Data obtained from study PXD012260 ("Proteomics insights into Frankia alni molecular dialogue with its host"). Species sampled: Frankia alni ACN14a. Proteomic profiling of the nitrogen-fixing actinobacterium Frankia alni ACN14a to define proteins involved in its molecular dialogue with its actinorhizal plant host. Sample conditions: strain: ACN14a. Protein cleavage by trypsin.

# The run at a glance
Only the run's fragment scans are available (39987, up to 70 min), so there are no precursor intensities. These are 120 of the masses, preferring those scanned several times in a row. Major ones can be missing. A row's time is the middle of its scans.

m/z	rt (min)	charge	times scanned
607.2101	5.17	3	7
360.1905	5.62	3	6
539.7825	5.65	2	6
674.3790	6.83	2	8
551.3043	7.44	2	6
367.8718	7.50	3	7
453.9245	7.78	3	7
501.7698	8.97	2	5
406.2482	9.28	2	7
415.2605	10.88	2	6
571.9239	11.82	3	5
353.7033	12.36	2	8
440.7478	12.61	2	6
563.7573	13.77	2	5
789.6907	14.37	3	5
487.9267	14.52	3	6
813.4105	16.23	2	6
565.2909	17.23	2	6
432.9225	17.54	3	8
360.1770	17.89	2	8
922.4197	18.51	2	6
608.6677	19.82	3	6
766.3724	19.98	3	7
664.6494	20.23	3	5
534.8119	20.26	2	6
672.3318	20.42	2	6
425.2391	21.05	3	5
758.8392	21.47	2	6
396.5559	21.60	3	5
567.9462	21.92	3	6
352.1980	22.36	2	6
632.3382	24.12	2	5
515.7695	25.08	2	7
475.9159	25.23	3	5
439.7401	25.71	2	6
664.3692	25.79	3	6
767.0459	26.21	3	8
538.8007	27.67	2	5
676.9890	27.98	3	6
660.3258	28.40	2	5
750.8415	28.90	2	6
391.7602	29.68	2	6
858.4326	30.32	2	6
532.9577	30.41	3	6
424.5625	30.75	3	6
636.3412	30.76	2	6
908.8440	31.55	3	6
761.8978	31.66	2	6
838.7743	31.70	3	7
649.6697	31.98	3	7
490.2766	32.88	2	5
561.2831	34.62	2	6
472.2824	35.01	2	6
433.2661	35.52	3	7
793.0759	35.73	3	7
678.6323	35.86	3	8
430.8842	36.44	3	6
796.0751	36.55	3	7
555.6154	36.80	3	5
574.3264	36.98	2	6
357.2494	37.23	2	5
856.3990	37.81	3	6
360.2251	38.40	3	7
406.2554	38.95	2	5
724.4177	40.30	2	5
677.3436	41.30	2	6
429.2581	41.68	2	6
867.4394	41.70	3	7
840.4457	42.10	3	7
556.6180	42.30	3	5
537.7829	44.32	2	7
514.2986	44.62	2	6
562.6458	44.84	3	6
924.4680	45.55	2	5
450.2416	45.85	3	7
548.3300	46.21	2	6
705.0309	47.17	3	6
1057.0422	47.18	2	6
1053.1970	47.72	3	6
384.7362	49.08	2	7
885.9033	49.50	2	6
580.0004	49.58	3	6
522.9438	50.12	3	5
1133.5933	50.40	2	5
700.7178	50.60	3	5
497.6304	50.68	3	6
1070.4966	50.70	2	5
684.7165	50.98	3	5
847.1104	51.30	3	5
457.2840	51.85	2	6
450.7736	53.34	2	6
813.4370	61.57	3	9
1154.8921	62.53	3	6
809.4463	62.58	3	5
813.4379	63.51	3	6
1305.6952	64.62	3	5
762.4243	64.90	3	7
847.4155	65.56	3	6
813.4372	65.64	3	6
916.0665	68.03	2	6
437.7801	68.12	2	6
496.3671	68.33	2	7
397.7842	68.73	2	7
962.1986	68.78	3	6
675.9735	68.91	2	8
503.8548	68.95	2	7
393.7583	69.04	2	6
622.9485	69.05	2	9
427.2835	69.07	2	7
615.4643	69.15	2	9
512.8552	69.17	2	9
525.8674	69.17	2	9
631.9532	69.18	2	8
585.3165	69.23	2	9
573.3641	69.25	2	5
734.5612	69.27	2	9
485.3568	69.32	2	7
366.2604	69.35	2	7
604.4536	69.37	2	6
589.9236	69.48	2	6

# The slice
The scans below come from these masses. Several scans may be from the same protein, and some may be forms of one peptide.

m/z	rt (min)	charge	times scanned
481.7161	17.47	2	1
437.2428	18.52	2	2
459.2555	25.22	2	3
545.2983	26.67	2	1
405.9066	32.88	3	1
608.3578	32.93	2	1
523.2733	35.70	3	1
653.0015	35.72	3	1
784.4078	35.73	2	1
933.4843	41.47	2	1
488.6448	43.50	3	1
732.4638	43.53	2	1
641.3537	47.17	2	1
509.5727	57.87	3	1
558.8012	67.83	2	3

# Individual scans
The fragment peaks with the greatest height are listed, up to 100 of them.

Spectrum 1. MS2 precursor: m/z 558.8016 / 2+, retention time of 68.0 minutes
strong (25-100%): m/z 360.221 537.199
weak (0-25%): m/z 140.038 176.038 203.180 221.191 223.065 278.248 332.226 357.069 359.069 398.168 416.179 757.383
First choice: unidentified

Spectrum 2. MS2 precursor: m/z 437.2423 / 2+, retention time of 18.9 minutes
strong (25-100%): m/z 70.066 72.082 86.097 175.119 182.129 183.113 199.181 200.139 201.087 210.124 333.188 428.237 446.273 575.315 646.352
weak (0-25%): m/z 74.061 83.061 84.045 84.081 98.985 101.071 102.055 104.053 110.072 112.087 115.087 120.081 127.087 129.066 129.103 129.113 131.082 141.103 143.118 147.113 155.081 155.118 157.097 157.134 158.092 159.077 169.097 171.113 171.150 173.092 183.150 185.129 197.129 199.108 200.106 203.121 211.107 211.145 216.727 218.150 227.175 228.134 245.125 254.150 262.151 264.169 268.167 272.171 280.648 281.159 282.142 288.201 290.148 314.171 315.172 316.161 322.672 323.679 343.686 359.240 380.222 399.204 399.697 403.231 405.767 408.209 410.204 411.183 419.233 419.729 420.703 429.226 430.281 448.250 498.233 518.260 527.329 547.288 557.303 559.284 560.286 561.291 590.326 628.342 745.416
First choice: QVAELASR (99%)
Source protein: Transcriptional regulator (FRAAL4602, Q0RGZ1)
Marked peaks: 646.352 -> y6; 428.237 -> parent-H2O^2; 86.097 -> imm(L/I); 446.273 -> y4; 200.139 -> a2; 175.119 -> y1; 333.188 -> y3; 201.087 -> int AE; 72.082 -> imm(V); 575.315 -> y5; 210.124 -> b2-H2O; 102.055 -> imm(E); 262.151 -> y2; 101.071 -> a1; 282.142 -> b3-NH3; 173.092 -> int AE-CO; 557.303 -> y5-H2O; 228.134 -> b2; 84.045 -> imm(E-H2O); 211.107 -> b2-NH3; 158.092 -> y1-NH3; 411.183 -> b4-NH3; 323.679 -> y6^2; 112.087 -> imm(R-NH3); 628.342 -> y6-H2O; 410.204 -> b4-H2O; 245.125 -> y2-NH3; 281.159 -> b3-H2O; 316.161 -> y3-NH3; 171.113 -> int VA; 143.118 -> int VA-CO; 157.134 -> int LA-CO; 159.077 -> int AS; 314.171 -> int AEL; 131.082 -> int AS-CO; 745.416 -> y7; 185.129 -> int LA; 129.113 -> imm(R)

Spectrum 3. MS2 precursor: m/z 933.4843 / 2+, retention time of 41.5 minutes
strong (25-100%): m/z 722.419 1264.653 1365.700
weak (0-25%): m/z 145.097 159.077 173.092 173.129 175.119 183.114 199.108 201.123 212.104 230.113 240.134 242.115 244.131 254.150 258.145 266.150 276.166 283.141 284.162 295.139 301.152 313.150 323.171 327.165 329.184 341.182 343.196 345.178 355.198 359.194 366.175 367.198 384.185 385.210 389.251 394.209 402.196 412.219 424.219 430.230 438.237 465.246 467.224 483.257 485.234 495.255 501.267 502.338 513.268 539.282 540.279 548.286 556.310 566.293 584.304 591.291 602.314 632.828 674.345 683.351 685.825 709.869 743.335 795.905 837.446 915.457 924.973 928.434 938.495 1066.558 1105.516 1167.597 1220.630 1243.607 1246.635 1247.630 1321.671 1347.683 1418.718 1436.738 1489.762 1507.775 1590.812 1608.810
First choice: GTVTAATPTQTDGYILTR (99%)
Source protein: TNase-like domain-containing protein (FRAAL3664, Q0RJK5)
Marked peaks: 1264.653 -> y11; 1365.700 -> y12; 722.419 -> y6; 1436.738 -> y13; 584.304 -> y10^2; 483.257 -> b6-H2O; 1507.775 -> y14; 240.134 -> b3-H2O; 938.495 -> y8; 175.119 -> y1; 412.219 -> b5-H2O; 341.182 -> b4-H2O; 632.828 -> y11^2; 201.123 -> int TV; 1167.597 -> y10; 173.092 -> int TA; 359.194 -> b4; 389.251 -> y3; 1066.558 -> y9; 1608.810 -> y15; 837.446 -> y7; 1418.718 -> y13-H2O; 1247.630 -> y11-NH3; 244.131 -> int TAA; 502.338 -> y4; 709.869 -> y13-H2O^2; 327.165 -> int PTQ; 683.351 -> y12^2; 602.314 -> b7; 1246.635 -> y11-H2O; 501.267 -> b6; 276.166 -> y2; 183.114 -> int TV-H2O; 430.230 -> b5; 173.129 -> int TV-CO; 674.345 -> y12-H2O^2; 159.077 -> b2; 1489.762 -> y14-H2O; 345.178 -> int TAAT; 1347.683 -> y12-H2O; 924.973 -> parent-NH3^2; 212.104 -> int TQ-H2O; 199.108 -> int TP; 795.905 -> y15-H2O^2; 343.196 -> int VTAA; 230.113 -> int TQ; 145.097 -> int TA-CO; 258.145 -> b3; 1590.812 -> b16

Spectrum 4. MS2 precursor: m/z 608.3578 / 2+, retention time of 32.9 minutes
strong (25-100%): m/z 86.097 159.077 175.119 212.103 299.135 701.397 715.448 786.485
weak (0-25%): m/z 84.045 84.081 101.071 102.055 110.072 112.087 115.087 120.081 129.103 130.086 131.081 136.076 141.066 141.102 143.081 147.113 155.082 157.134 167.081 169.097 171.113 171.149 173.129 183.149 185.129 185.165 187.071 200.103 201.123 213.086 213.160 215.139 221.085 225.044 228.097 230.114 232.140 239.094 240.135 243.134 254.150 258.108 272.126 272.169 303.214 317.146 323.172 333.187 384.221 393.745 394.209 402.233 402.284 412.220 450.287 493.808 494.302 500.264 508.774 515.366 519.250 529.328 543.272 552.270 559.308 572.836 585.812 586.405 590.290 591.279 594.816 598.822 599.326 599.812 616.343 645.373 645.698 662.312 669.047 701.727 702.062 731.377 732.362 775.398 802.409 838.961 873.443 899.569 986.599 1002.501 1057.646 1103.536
First choice: ASASIAEALVKR (99%)
Source protein: VWFA domain-containing protein (FRAAL0748, Q0RSN9)
Marked peaks: 786.485 -> y7; 86.097 -> imm(L/I); 175.119 -> y1; 715.448 -> y6; 299.135 -> b4-H2O; 159.077 -> b2; 212.103 -> b3-H2O; 157.134 -> int IA-CO; 986.599 -> y9; 899.569 -> y8; 586.405 -> y5; 173.129 -> int SI-CO; 317.146 -> b4; 185.129 -> int IA; 185.165 -> int LV-CO; 131.081 -> a2; 493.808 -> y9^2; 529.328 -> y10^2; 201.123 -> int SI; 515.366 -> y4; 412.220 -> b5-H2O; 213.160 -> int LV; 572.836 -> y11^2; 102.055 -> imm(E); 272.126 -> int AEA; 1057.646 -> y10; 84.081 -> imm(K-NH3); 141.066 -> b2-H2O; 393.745 -> y7^2; 230.114 -> b3; 303.214 -> y2; 84.045 -> imm(E-H2O); 402.284 -> y3; 450.287 -> y8^2; 112.087 -> imm(R-NH3)

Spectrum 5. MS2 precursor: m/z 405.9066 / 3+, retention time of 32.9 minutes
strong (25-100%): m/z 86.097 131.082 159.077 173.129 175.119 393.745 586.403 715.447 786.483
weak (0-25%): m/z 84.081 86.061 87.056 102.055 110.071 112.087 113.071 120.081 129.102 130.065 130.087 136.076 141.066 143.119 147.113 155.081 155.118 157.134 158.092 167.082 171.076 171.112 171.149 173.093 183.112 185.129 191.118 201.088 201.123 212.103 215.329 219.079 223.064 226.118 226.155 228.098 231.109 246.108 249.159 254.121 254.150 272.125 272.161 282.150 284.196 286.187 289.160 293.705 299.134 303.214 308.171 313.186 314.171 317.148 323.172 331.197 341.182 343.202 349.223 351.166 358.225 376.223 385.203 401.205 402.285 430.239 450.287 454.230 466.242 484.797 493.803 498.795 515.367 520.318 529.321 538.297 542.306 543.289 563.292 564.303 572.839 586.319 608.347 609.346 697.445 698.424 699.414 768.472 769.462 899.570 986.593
Same neutral mass as scan 4, at another charge and at about the same time. Recurring here: that scan's y7, y7^2, y8, y8^2, y9, y9^2, y10^2 and y11^2.
First choice: ASASIAEALVKR (99%)
Source protein: VWFA domain-containing protein (FRAAL0748, Q0RSN9)
Marked peaks: 786.483 -> y7; 86.097 -> imm(L/I); 131.082 -> a2; 159.077 -> b2; 173.129 -> int SI-CO; 715.447 -> y6; 586.403 -> y5; 393.745 -> y7^2; 175.119 -> y1; 493.803 -> y9^2; 515.367 -> y4; 254.150 -> int ASI-H2O; 201.123 -> int SI; 141.066 -> b2-H2O; 402.285 -> y3; 212.103 -> b3-H2O; 201.088 -> int AE; 450.287 -> y8^2; 272.161 -> int ASI; 529.321 -> y10^2; 157.134 -> int IA-CO; 303.214 -> y2; 185.129 -> int IA; 246.108 -> int SAS; 293.705 -> y5^2; 228.098 -> int SAS-H2O; 272.125 -> int AEA; 899.570 -> y8; 358.225 -> y6^2; 173.093 -> int AE-CO; 349.223 -> y6-H2O^2; 299.134 -> b4-H2O; 986.593 -> y9; 572.839 -> y11^2; 769.462 -> y7-NH3; 84.081 -> imm(K-NH3); 112.087 -> imm(R-NH3); 102.055 -> imm(E); 158.092 -> y1-NH3; 314.171 -> int IAE; 520.318 -> y10-H2O^2; 286.187 -> y2-NH3; 484.797 -> y9-H2O^2; 768.472 -> y7-H2O; 698.424 -> y6-NH3; 183.112 -> int SI-H2O; 284.196 -> int ALV; 401.205 -> int SIAE; 317.148 -> b4

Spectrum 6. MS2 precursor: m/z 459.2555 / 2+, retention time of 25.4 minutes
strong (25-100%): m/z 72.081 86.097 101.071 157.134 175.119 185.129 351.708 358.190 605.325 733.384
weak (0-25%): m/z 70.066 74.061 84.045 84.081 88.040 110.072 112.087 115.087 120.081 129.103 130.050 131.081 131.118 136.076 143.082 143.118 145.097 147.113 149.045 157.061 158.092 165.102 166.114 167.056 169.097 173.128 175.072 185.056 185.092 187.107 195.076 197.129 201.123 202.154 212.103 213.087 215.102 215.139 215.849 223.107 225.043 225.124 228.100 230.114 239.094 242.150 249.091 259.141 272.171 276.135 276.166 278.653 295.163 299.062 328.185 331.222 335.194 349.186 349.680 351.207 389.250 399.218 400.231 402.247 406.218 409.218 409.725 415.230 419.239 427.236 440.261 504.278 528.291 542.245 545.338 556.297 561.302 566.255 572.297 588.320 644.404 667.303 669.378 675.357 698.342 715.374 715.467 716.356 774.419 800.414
First choice: ALQTDLTR (99%)
Source protein: BFN domain-containing protein (FRAAL2273, Q0RNG6)
Marked peaks: 157.134 -> a2; 86.097 -> imm(L/I); 605.325 -> y5; 358.190 -> y6-H2O^2; 733.384 -> y6; 101.071 -> imm(Q); 175.119 -> y1; 185.129 -> b2; 389.250 -> y3; 276.166 -> y2; 504.278 -> y4; 716.356 -> y6-NH3; 84.045 -> imm(Q-NH3); 242.150 -> int LQ; 715.374 -> y6-H2O; 158.092 -> y1-NH3; 88.040 -> imm(D); 112.087 -> imm(R-NH3); 259.141 -> y2-NH3; 74.061 -> imm(T); 197.129 -> int LT-H2O; 230.114 -> int QT; 212.103 -> int QT-H2O; 215.139 -> int LT

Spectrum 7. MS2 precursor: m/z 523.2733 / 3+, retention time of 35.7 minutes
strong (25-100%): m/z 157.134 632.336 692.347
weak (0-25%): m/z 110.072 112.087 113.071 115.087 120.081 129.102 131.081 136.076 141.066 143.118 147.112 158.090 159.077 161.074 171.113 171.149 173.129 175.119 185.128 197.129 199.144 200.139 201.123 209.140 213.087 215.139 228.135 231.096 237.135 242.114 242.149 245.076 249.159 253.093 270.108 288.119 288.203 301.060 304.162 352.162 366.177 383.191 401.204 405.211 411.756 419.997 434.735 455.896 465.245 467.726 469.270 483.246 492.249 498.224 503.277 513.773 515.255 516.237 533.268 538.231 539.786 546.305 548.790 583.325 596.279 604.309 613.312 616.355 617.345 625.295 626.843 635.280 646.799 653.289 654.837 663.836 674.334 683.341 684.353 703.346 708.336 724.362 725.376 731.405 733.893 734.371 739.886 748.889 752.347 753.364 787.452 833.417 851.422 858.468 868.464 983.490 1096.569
First choice: ALGTEIDHVVQTER (99%)
Source protein: VWFA domain-containing protein (FRAAL0748, Q0RSN9)
Marked peaks: 157.134 -> a2; 692.347 -> y12^2; 632.336 -> y5; 175.119 -> y1; 185.128 -> b2; 731.405 -> y6; 983.490 -> y8; 868.464 -> y7; 683.341 -> y12-H2O^2; 270.108 -> int GTE-H2O; 434.735 -> y7^2; 533.268 -> y4; 171.149 -> int VV-CO; 110.072 -> imm(H); 613.312 -> y10^2; 288.119 -> int GTE; 663.836 -> y11^2; 492.249 -> y8^2; 548.790 -> y9^2; 141.066 -> int GT-H2O; 604.309 -> y10-H2O^2; 159.077 -> int GT; 253.093 -> int DH; 405.211 -> y3; 1096.569 -> y9; 199.144 -> int VV; 131.081 -> int GT-CO; 171.113 -> int LG; 231.096 -> int TE; 237.135 -> int HV; 242.149 -> b3; 158.090 -> y1-NH3; 209.140 -> int HV-CO; 143.118 -> int LG-CO; 748.889 -> y13^2; 539.786 -> y9-H2O^2; 366.177 -> int IDH; 516.237 -> y4-NH3; 213.087 -> int TE-H2O; 112.087 -> imm(R-NH3); 352.162 -> int DHV; 515.255 -> y4-H2O; 483.246 -> y8-H2O^2; 304.162 -> y2; 739.886 -> y13-H2O^2; 465.245 -> int IDHV; 200.139 -> int VQ-CO; 228.135 -> int VQ; 401.204 -> int LGTE; 654.837 -> y11-H2O^2

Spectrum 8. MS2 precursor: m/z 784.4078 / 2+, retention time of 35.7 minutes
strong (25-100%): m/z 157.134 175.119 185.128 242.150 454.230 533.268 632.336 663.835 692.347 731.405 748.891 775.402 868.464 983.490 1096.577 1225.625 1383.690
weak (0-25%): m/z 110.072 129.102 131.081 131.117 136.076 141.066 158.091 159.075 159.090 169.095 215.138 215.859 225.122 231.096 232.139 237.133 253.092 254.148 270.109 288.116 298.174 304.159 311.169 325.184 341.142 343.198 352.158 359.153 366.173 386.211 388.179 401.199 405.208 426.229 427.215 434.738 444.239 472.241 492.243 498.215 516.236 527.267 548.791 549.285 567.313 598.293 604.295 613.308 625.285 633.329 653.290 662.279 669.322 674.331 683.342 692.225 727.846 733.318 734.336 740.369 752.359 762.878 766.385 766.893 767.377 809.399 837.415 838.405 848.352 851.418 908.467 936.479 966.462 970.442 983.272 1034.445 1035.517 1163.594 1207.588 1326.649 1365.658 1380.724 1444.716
The same neutral mass as scan 7, at another charge and at about the same time. Recurring here: that scan's y8, y8^2, y9, y9^2, y10^2, y11^2, y12^2 and y13^2.
First choice: ALGTEIDHVVQTER (99%)
Source protein: VWFA domain-containing protein (FRAAL0748, Q0RSN9)
Marked peaks: 983.490 -> y8; 868.464 -> y7; 632.336 -> y5; 692.347 -> y12^2; 157.134 -> a2; 731.405 -> y6; 1096.577 -> y9; 175.119 -> y1; 775.402 -> parent-H2O^2; 1383.690 -> y12; 185.128 -> b2; 533.268 -> y4; 1225.625 -> y10; 663.835 -> y11^2; 748.891 -> y13^2; 242.150 -> b3; 454.230 -> b5-H2O; 405.208 -> y3; 683.342 -> y12-H2O^2; 472.241 -> b5; 837.415 -> b8; 936.479 -> b9; 548.791 -> y9^2; 270.109 -> int GTE-H2O; 110.072 -> imm(H); 434.738 -> y7^2; 343.198 -> b4; 613.308 -> y10^2; 325.184 -> b4-H2O; 288.116 -> int GTE; 159.075 -> int GT; 492.243 -> y8^2; 231.096 -> int TE; 304.159 -> y2; 1326.649 -> y11; 516.236 -> y4-NH3; 567.313 -> b6-H2O; 966.462 -> y8-NH3; 141.066 -> int GT-H2O; 253.092 -> int DH; 1365.658 -> y12-H2O; 359.153 -> int QTE; 1163.594 -> b11; 740.369 -> y13-NH3^2; 131.081 -> int GT-CO; 388.179 -> y3-NH3; 158.091 -> y1-NH3; 237.133 -> int HV

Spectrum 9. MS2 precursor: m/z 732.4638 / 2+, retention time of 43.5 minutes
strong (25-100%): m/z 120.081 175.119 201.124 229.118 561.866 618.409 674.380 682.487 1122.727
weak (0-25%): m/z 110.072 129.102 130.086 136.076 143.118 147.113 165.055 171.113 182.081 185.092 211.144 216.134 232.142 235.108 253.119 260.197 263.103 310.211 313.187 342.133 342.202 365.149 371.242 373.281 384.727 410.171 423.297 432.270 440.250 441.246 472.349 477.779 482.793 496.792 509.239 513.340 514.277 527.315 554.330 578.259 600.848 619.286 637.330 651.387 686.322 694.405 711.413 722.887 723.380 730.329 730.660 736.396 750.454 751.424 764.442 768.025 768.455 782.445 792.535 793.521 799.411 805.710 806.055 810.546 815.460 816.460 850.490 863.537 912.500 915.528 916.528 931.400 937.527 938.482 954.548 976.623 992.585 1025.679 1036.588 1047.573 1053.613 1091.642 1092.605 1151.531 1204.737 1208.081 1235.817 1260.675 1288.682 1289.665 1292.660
First choice: VELPSKQPIVLLK (99%)
Source protein: BFN domain-containing protein (FRAAL2273, Q0RNG6)
Marked peaks: 229.118 -> b2; 561.866 -> y10^2; 1122.727 -> y10; 618.409 -> y11^2; 682.487 -> y6; 201.124 -> a2; 147.113 -> y1; 129.102 -> y1-H2O; 260.197 -> y2; 313.187 -> int PSK; 373.281 -> y3; 441.246 -> int PSKQ; 342.202 -> b3; 793.521 -> y7-NH3; 810.546 -> y7; 130.086 -> y1-NH3; 1025.679 -> y9; 1091.642 -> b10; 782.445 -> b7; 651.387 -> int PSKQPI; 992.585 -> b9; 472.349 -> y4; 1235.817 -> y11; 310.211 -> int PIV; 496.792 -> b9^2; 423.297 -> int PIVL; 440.250 -> b8^2; 513.340 -> y9^2; 1204.737 -> b11

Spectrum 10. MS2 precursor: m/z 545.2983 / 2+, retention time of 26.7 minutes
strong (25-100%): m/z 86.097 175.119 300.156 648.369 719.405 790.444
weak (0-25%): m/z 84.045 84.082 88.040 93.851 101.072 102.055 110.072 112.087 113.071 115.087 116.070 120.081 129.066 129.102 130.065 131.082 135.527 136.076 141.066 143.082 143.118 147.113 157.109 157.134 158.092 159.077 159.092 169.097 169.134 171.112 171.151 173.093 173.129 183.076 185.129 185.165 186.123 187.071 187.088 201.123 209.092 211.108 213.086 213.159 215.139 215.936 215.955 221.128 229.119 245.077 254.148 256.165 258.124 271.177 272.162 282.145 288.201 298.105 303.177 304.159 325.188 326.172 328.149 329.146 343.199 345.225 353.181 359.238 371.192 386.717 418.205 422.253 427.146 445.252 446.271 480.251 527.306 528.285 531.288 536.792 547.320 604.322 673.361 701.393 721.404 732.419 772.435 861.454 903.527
First choice: ADLAATTTAVR (99%)
Source protein: TNase-like domain-containing protein (FRAAL3664, Q0RJK5)
Marked peaks: 86.097 -> imm(L/I); 719.405 -> y7; 790.444 -> y8; 175.119 -> y1; 648.369 -> y6; 300.156 -> b3; 547.320 -> y5; 187.071 -> b2; 185.129 -> int LA; 371.192 -> b4; 157.134 -> int LA-CO; 143.118 -> int AV-CO; 446.271 -> y4; 701.393 -> y7-H2O; 159.077 -> a2; 201.123 -> int DL-CO; 115.087 -> int AA-CO; 903.527 -> y9; 229.119 -> int DL; 345.225 -> y3; 158.092 -> y1-NH3; 171.112 -> int AV; 343.199 -> a4; 173.093 -> int AT; 772.435 -> y8-H2O; 112.087 -> imm(R-NH3); 353.181 -> b4-H2O; 256.165 -> int LAA; 88.040 -> imm(D); 143.082 -> int AA; 386.717 -> y8-H2O^2; 272.162 -> a3; 157.109 -> y1-H2O; 282.145 -> b3-H2O

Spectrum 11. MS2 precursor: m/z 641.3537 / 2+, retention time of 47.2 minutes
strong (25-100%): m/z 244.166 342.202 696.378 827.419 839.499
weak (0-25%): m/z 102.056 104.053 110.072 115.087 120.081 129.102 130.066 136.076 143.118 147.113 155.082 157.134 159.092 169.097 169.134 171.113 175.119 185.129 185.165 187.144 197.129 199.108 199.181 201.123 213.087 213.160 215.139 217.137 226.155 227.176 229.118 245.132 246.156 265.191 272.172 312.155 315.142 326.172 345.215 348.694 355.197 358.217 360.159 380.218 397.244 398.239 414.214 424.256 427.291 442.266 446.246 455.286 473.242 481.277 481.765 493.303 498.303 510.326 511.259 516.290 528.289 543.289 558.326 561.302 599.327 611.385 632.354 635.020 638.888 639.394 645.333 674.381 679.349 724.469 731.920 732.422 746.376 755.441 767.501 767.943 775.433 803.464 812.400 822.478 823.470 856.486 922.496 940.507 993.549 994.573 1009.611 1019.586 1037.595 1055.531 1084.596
First choice: LLDIMPAPQQR (99%)
Source protein: Transcriptional regulator (FRAAL4602, Q0RGZ1)
Marked peaks: 696.378 -> y6; 342.202 -> b3; 827.419 -> y7; 199.181 -> a2; 1055.531 -> y9; 227.176 -> b2; 175.119 -> y1; 427.291 -> a4; 201.123 -> int LD-CO; 528.289 -> y4; 473.242 -> int LDIM; 229.118 -> int LD; 360.159 -> int DIM; 245.132 -> int IM; 940.507 -> y8; 455.286 -> b4; 511.259 -> y4-NH3; 104.053 -> imm(M); 679.349 -> y6-NH3; 217.137 -> int IM-CO; 348.694 -> y6^2; 599.327 -> y5; 169.097 -> int PA; 632.354 -> parent-H2O^2; 414.214 -> y7^2
Further peaks fit a co-eluting peptide: VPDITIVAAEPR (2+, m/z 640.86): 197.129 -> b2; 272.172 -> y2; 312.155 -> b3; 543.289 -> y5; 755.441 -> y7; 856.486 -> y8; 1084.596 -> y10

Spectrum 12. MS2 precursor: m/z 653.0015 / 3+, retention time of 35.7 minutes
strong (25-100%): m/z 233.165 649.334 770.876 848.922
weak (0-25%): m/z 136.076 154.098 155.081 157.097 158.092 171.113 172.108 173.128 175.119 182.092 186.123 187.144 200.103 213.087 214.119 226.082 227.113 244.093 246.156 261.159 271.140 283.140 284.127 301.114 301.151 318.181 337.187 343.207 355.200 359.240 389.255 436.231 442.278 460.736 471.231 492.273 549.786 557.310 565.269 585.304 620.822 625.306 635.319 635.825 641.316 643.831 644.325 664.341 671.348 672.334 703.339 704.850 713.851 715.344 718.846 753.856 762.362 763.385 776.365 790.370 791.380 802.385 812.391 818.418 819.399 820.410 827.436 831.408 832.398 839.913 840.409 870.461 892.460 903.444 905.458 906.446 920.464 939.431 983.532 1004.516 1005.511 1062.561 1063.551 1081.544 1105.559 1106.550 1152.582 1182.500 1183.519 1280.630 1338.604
First choice: FLGVNEGAADRPQQDLAR (99%)
Source protein: VWFA domain-containing protein (FRAAL0748, Q0RSN9)
Marked peaks: 848.922 -> y16^2; 233.165 -> a2; 770.876 -> y14^2; 649.334 -> y12^2; 492.273 -> y8^2; 261.159 -> b2; 318.181 -> b3; 359.240 -> y3; 713.851 -> y13^2; 905.458 -> y17^2; 175.119 -> y1; 820.410 -> y15^2; 827.436 -> y7; 762.362 -> y14-NH3^2; 840.409 -> y16-NH3^2; 585.304 -> y10^2; 620.822 -> y11^2; 244.093 -> int NE; 246.156 -> y2; 704.850 -> y13-H2O^2; 171.113 -> int LG; 549.786 -> y9^2; 271.140 -> int GVN; 157.097 -> int GV; 186.123 -> int VN-CO; 158.092 -> y1-NH3; 1280.630 -> y12-NH3; 983.532 -> y8; 839.913 -> y16-H2O^2; 1081.544 -> y9-NH3; 226.082 -> int NE-H2O; 214.119 -> int VN; 1152.582 -> y10-NH3; 301.114 -> int NEG
Further peaks fit a co-eluting peptide: QATVSFNDVPAR (2+, m/z 652.83): 200.103 -> b2; 301.151 -> b3; 343.207 -> y3; 442.278 -> y4; 671.348 -> y6; 818.418 -> y7; 1004.516 -> y9; 1105.559 -> y10

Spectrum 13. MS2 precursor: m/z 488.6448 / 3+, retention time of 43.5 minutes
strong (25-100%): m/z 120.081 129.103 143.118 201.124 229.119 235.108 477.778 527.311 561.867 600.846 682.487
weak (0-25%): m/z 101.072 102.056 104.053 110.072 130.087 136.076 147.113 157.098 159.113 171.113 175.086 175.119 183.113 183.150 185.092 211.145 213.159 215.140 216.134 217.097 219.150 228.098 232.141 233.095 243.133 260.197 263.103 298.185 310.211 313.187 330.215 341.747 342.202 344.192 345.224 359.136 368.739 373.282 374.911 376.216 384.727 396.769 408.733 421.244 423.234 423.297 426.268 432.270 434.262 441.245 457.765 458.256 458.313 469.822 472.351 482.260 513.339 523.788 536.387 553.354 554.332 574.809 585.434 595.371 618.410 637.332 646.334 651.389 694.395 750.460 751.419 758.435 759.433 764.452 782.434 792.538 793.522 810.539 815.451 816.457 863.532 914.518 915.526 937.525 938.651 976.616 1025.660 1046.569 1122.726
Same neutral mass as scan 9, at another charge and at about the same time. Shared peaks include scan 9's y3, y4, y6, y7, y9^2, y10, y10^2 and y11^2.
First choice: VELPSKQPIVLLK (99%)
Source protein: BFN domain-containing protein (FRAAL2273, Q0RNG6)
Marked peaks: 229.119 -> b2; 201.124 -> a2; 561.867 -> y10^2; 682.487 -> y6; 129.103 -> y1-H2O; 147.113 -> y1; 313.187 -> int PSK; 260.197 -> y2; 618.410 -> y11^2; 441.245 -> int PSKQ; 472.351 -> y4; 373.282 -> y3; 793.522 -> y7-NH3; 310.211 -> int PIV; 130.087 -> y1-NH3; 423.297 -> int PIVL; 513.339 -> y9^2; 810.539 -> y7; 553.354 -> y10-NH3^2; 102.056 -> imm(E); 341.747 -> y6^2; 1122.726 -> y10; 426.268 -> int LPSK; 469.822 -> y8^2; 342.202 -> b3; 585.434 -> y5; 782.434 -> b7; 374.911 -> y10^3; 938.651 -> y8; 101.072 -> imm(Q); 421.244 -> b4-H2O; 344.192 -> int SKQ
Further peaks fit a co-eluting peptide: GLGSTMVGYHLIGR (3+, m/z 487.59): 171.113 -> b2; 175.119 -> y1; 232.141 -> y2; 345.224 -> y3; 458.313 -> y4; 595.371 -> y5; 758.435 -> y6; 815.451 -> y7; 914.518 -> y8

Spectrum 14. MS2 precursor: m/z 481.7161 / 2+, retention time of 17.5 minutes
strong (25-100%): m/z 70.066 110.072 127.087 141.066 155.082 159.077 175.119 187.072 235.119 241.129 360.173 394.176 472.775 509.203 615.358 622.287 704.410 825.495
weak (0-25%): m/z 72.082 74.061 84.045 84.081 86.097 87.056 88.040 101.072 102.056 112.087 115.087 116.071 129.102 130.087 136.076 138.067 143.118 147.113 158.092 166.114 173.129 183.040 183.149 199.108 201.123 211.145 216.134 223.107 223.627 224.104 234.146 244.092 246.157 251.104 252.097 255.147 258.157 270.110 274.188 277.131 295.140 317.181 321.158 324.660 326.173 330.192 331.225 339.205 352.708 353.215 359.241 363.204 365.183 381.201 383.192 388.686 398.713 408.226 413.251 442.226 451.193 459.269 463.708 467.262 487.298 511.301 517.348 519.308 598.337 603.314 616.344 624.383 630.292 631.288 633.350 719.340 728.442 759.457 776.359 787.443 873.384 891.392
First choice: ADGPLDC(+57.02)SK (99%)
Source protein: VWFA domain-containing protein (FRAAL0748, Q0RSN9)
Marked peaks: 360.173 -> y6^2; 509.203 -> y4; 70.066 -> imm(P); 622.287 -> y5; 187.072 -> b2; 159.077 -> a2; 394.176 -> y3; 86.097 -> imm(L/I); 776.359 -> y7; 129.102 -> y1-H2O; 719.340 -> y6; 147.113 -> y1; 234.146 -> y2; 388.686 -> y7^2; 84.081 -> imm(K-NH3); 244.092 -> b3; 873.384 -> y8-H2O; 326.173 -> int PLD; 130.087 -> y1-NH3; 216.134 -> y2-H2O; 383.192 -> int DGPL; 891.392 -> y8; 88.040 -> imm(D); 270.110 -> int DGP
Further peaks fit a co-eluting peptide: HPLQQLAR (2+, m/z 481.78): 175.119 -> y1; 235.119 -> b2; 246.157 -> y2; 359.241 -> y3; 487.298 -> y4; 615.358 -> y5; 728.442 -> y6; 825.495 -> y7

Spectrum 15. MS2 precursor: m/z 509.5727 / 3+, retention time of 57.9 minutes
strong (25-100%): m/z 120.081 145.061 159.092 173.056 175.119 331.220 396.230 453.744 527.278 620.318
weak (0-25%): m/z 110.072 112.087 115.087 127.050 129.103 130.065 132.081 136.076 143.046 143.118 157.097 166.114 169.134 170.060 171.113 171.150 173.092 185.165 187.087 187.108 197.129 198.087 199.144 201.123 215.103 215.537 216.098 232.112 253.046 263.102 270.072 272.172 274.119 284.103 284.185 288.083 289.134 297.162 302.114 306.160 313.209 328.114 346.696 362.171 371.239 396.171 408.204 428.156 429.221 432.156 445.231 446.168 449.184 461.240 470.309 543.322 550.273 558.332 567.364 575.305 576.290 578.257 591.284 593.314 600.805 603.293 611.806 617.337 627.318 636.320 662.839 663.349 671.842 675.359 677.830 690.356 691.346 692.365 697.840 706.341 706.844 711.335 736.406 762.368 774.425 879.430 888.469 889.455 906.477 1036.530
First choice: DGDWFDVVFDRR (99%)
Source protein: Uncharacterized protein (FRAAL1201, Q0RRF6)
Marked peaks: 527.278 -> y8^2; 159.092 -> imm(W); 396.230 -> y6^2; 620.318 -> y9^2; 175.119 -> y1; 173.056 -> b2; 331.220 -> y2; 453.744 -> y7^2; 145.061 -> a2; 120.081 -> imm(F); 166.114 -> y2^2; 677.830 -> y10^2; 288.083 -> b3; 576.290 -> y4-NH3; 362.171 -> int FDV; 274.119 -> int DW-CO; 675.359 -> y5-NH3; 263.102 -> int FD; 313.209 -> y2-H2O; 346.696 -> y5^2; 302.114 -> int DW; 706.844 -> y11^2 iso1; 706.341 -> y11^2; 187.108 -> int DV-CO; 112.087 -> imm(R-NH3); 889.455 -> y7-NH3; 611.806 -> y9-NH3^2; 215.103 -> int DV; 461.240 -> int FDVV; 449.184 -> int DWF; 171.150 -> int VV-CO; 270.072 -> b3-H2O; 593.314 -> y4; 774.425 -> y6-NH3; 297.162 -> y4^2; 575.305 -> y4-H2O; 199.144 -> int VV; 1036.530 -> y8-NH3; 906.477 -> y7; 445.231 -> y7-NH3^2; 888.469 -> y7-H2O; 429.221 -> y3-NH3

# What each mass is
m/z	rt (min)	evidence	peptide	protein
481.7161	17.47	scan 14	ADGPLDC(+57.02)SK	VWFA domain-containing protein (Q0RSN9)
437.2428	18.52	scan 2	QVAELASR	Transcriptional regulator (Q0RGZ1)
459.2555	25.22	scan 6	ALQTDLTR	BFN domain-containing protein (Q0RNG6)
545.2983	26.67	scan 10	ADLAATTTAVR	TNase-like domain-containing protein (Q0RJK5)
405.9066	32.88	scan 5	ASASIAEALVKR	VWFA domain-containing protein (Q0RSN9)
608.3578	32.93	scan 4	ASASIAEALVKR	VWFA domain-containing protein (Q0RSN9)
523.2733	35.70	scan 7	ALGTEIDHVVQTER	VWFA domain-containing protein (Q0RSN9)
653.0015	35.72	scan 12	FLGVNEGAADRPQQDLAR	VWFA domain-containing protein (Q0RSN9)
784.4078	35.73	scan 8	ALGTEIDHVVQTER	VWFA domain-containing protein (Q0RSN9)
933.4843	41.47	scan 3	GTVTAATPTQTDGYILTR	TNase-like domain-containing protein (Q0RJK5)
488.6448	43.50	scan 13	VELPSKQPIVLLK	BFN domain-containing protein (Q0RNG6)
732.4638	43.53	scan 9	VELPSKQPIVLLK	BFN domain-containing protein (Q0RNG6)
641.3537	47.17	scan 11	LLDIMPAPQQR	Transcriptional regulator (Q0RGZ1)
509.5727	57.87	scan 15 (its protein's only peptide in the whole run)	DGDWFDVVFDRR	Uncharacterized protein (Q0RRF6) (rests on one peptide)
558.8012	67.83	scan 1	unknown	-

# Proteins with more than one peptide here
- Scans 2 and 11: 2 peptides of Transcriptional regulator (FRAAL4602, Q0RGZ1). These scans cover residues 109-127 of its 248 residues.
- Scans 3 and 10: 2 peptides of TNase-like domain-containing protein (FRAAL3664, Q0RJK5). These scans cover residues 101-118 and 180-190 of its 298 residues.
- Scans 4, 5, 7, 8, 12 and 14: 4 peptides of VWFA domain-containing protein (FRAAL0748, Q0RSN9). These scans cover residues 21-29, 119-132, 189-200 and 217-234 of its 249 residues.
- Scans 6, 9 and 13: 2 peptides of BFN domain-containing protein (FRAAL2273, Q0RNG6). These scans cover residues 11-23 and 67-74 of its 161 residues.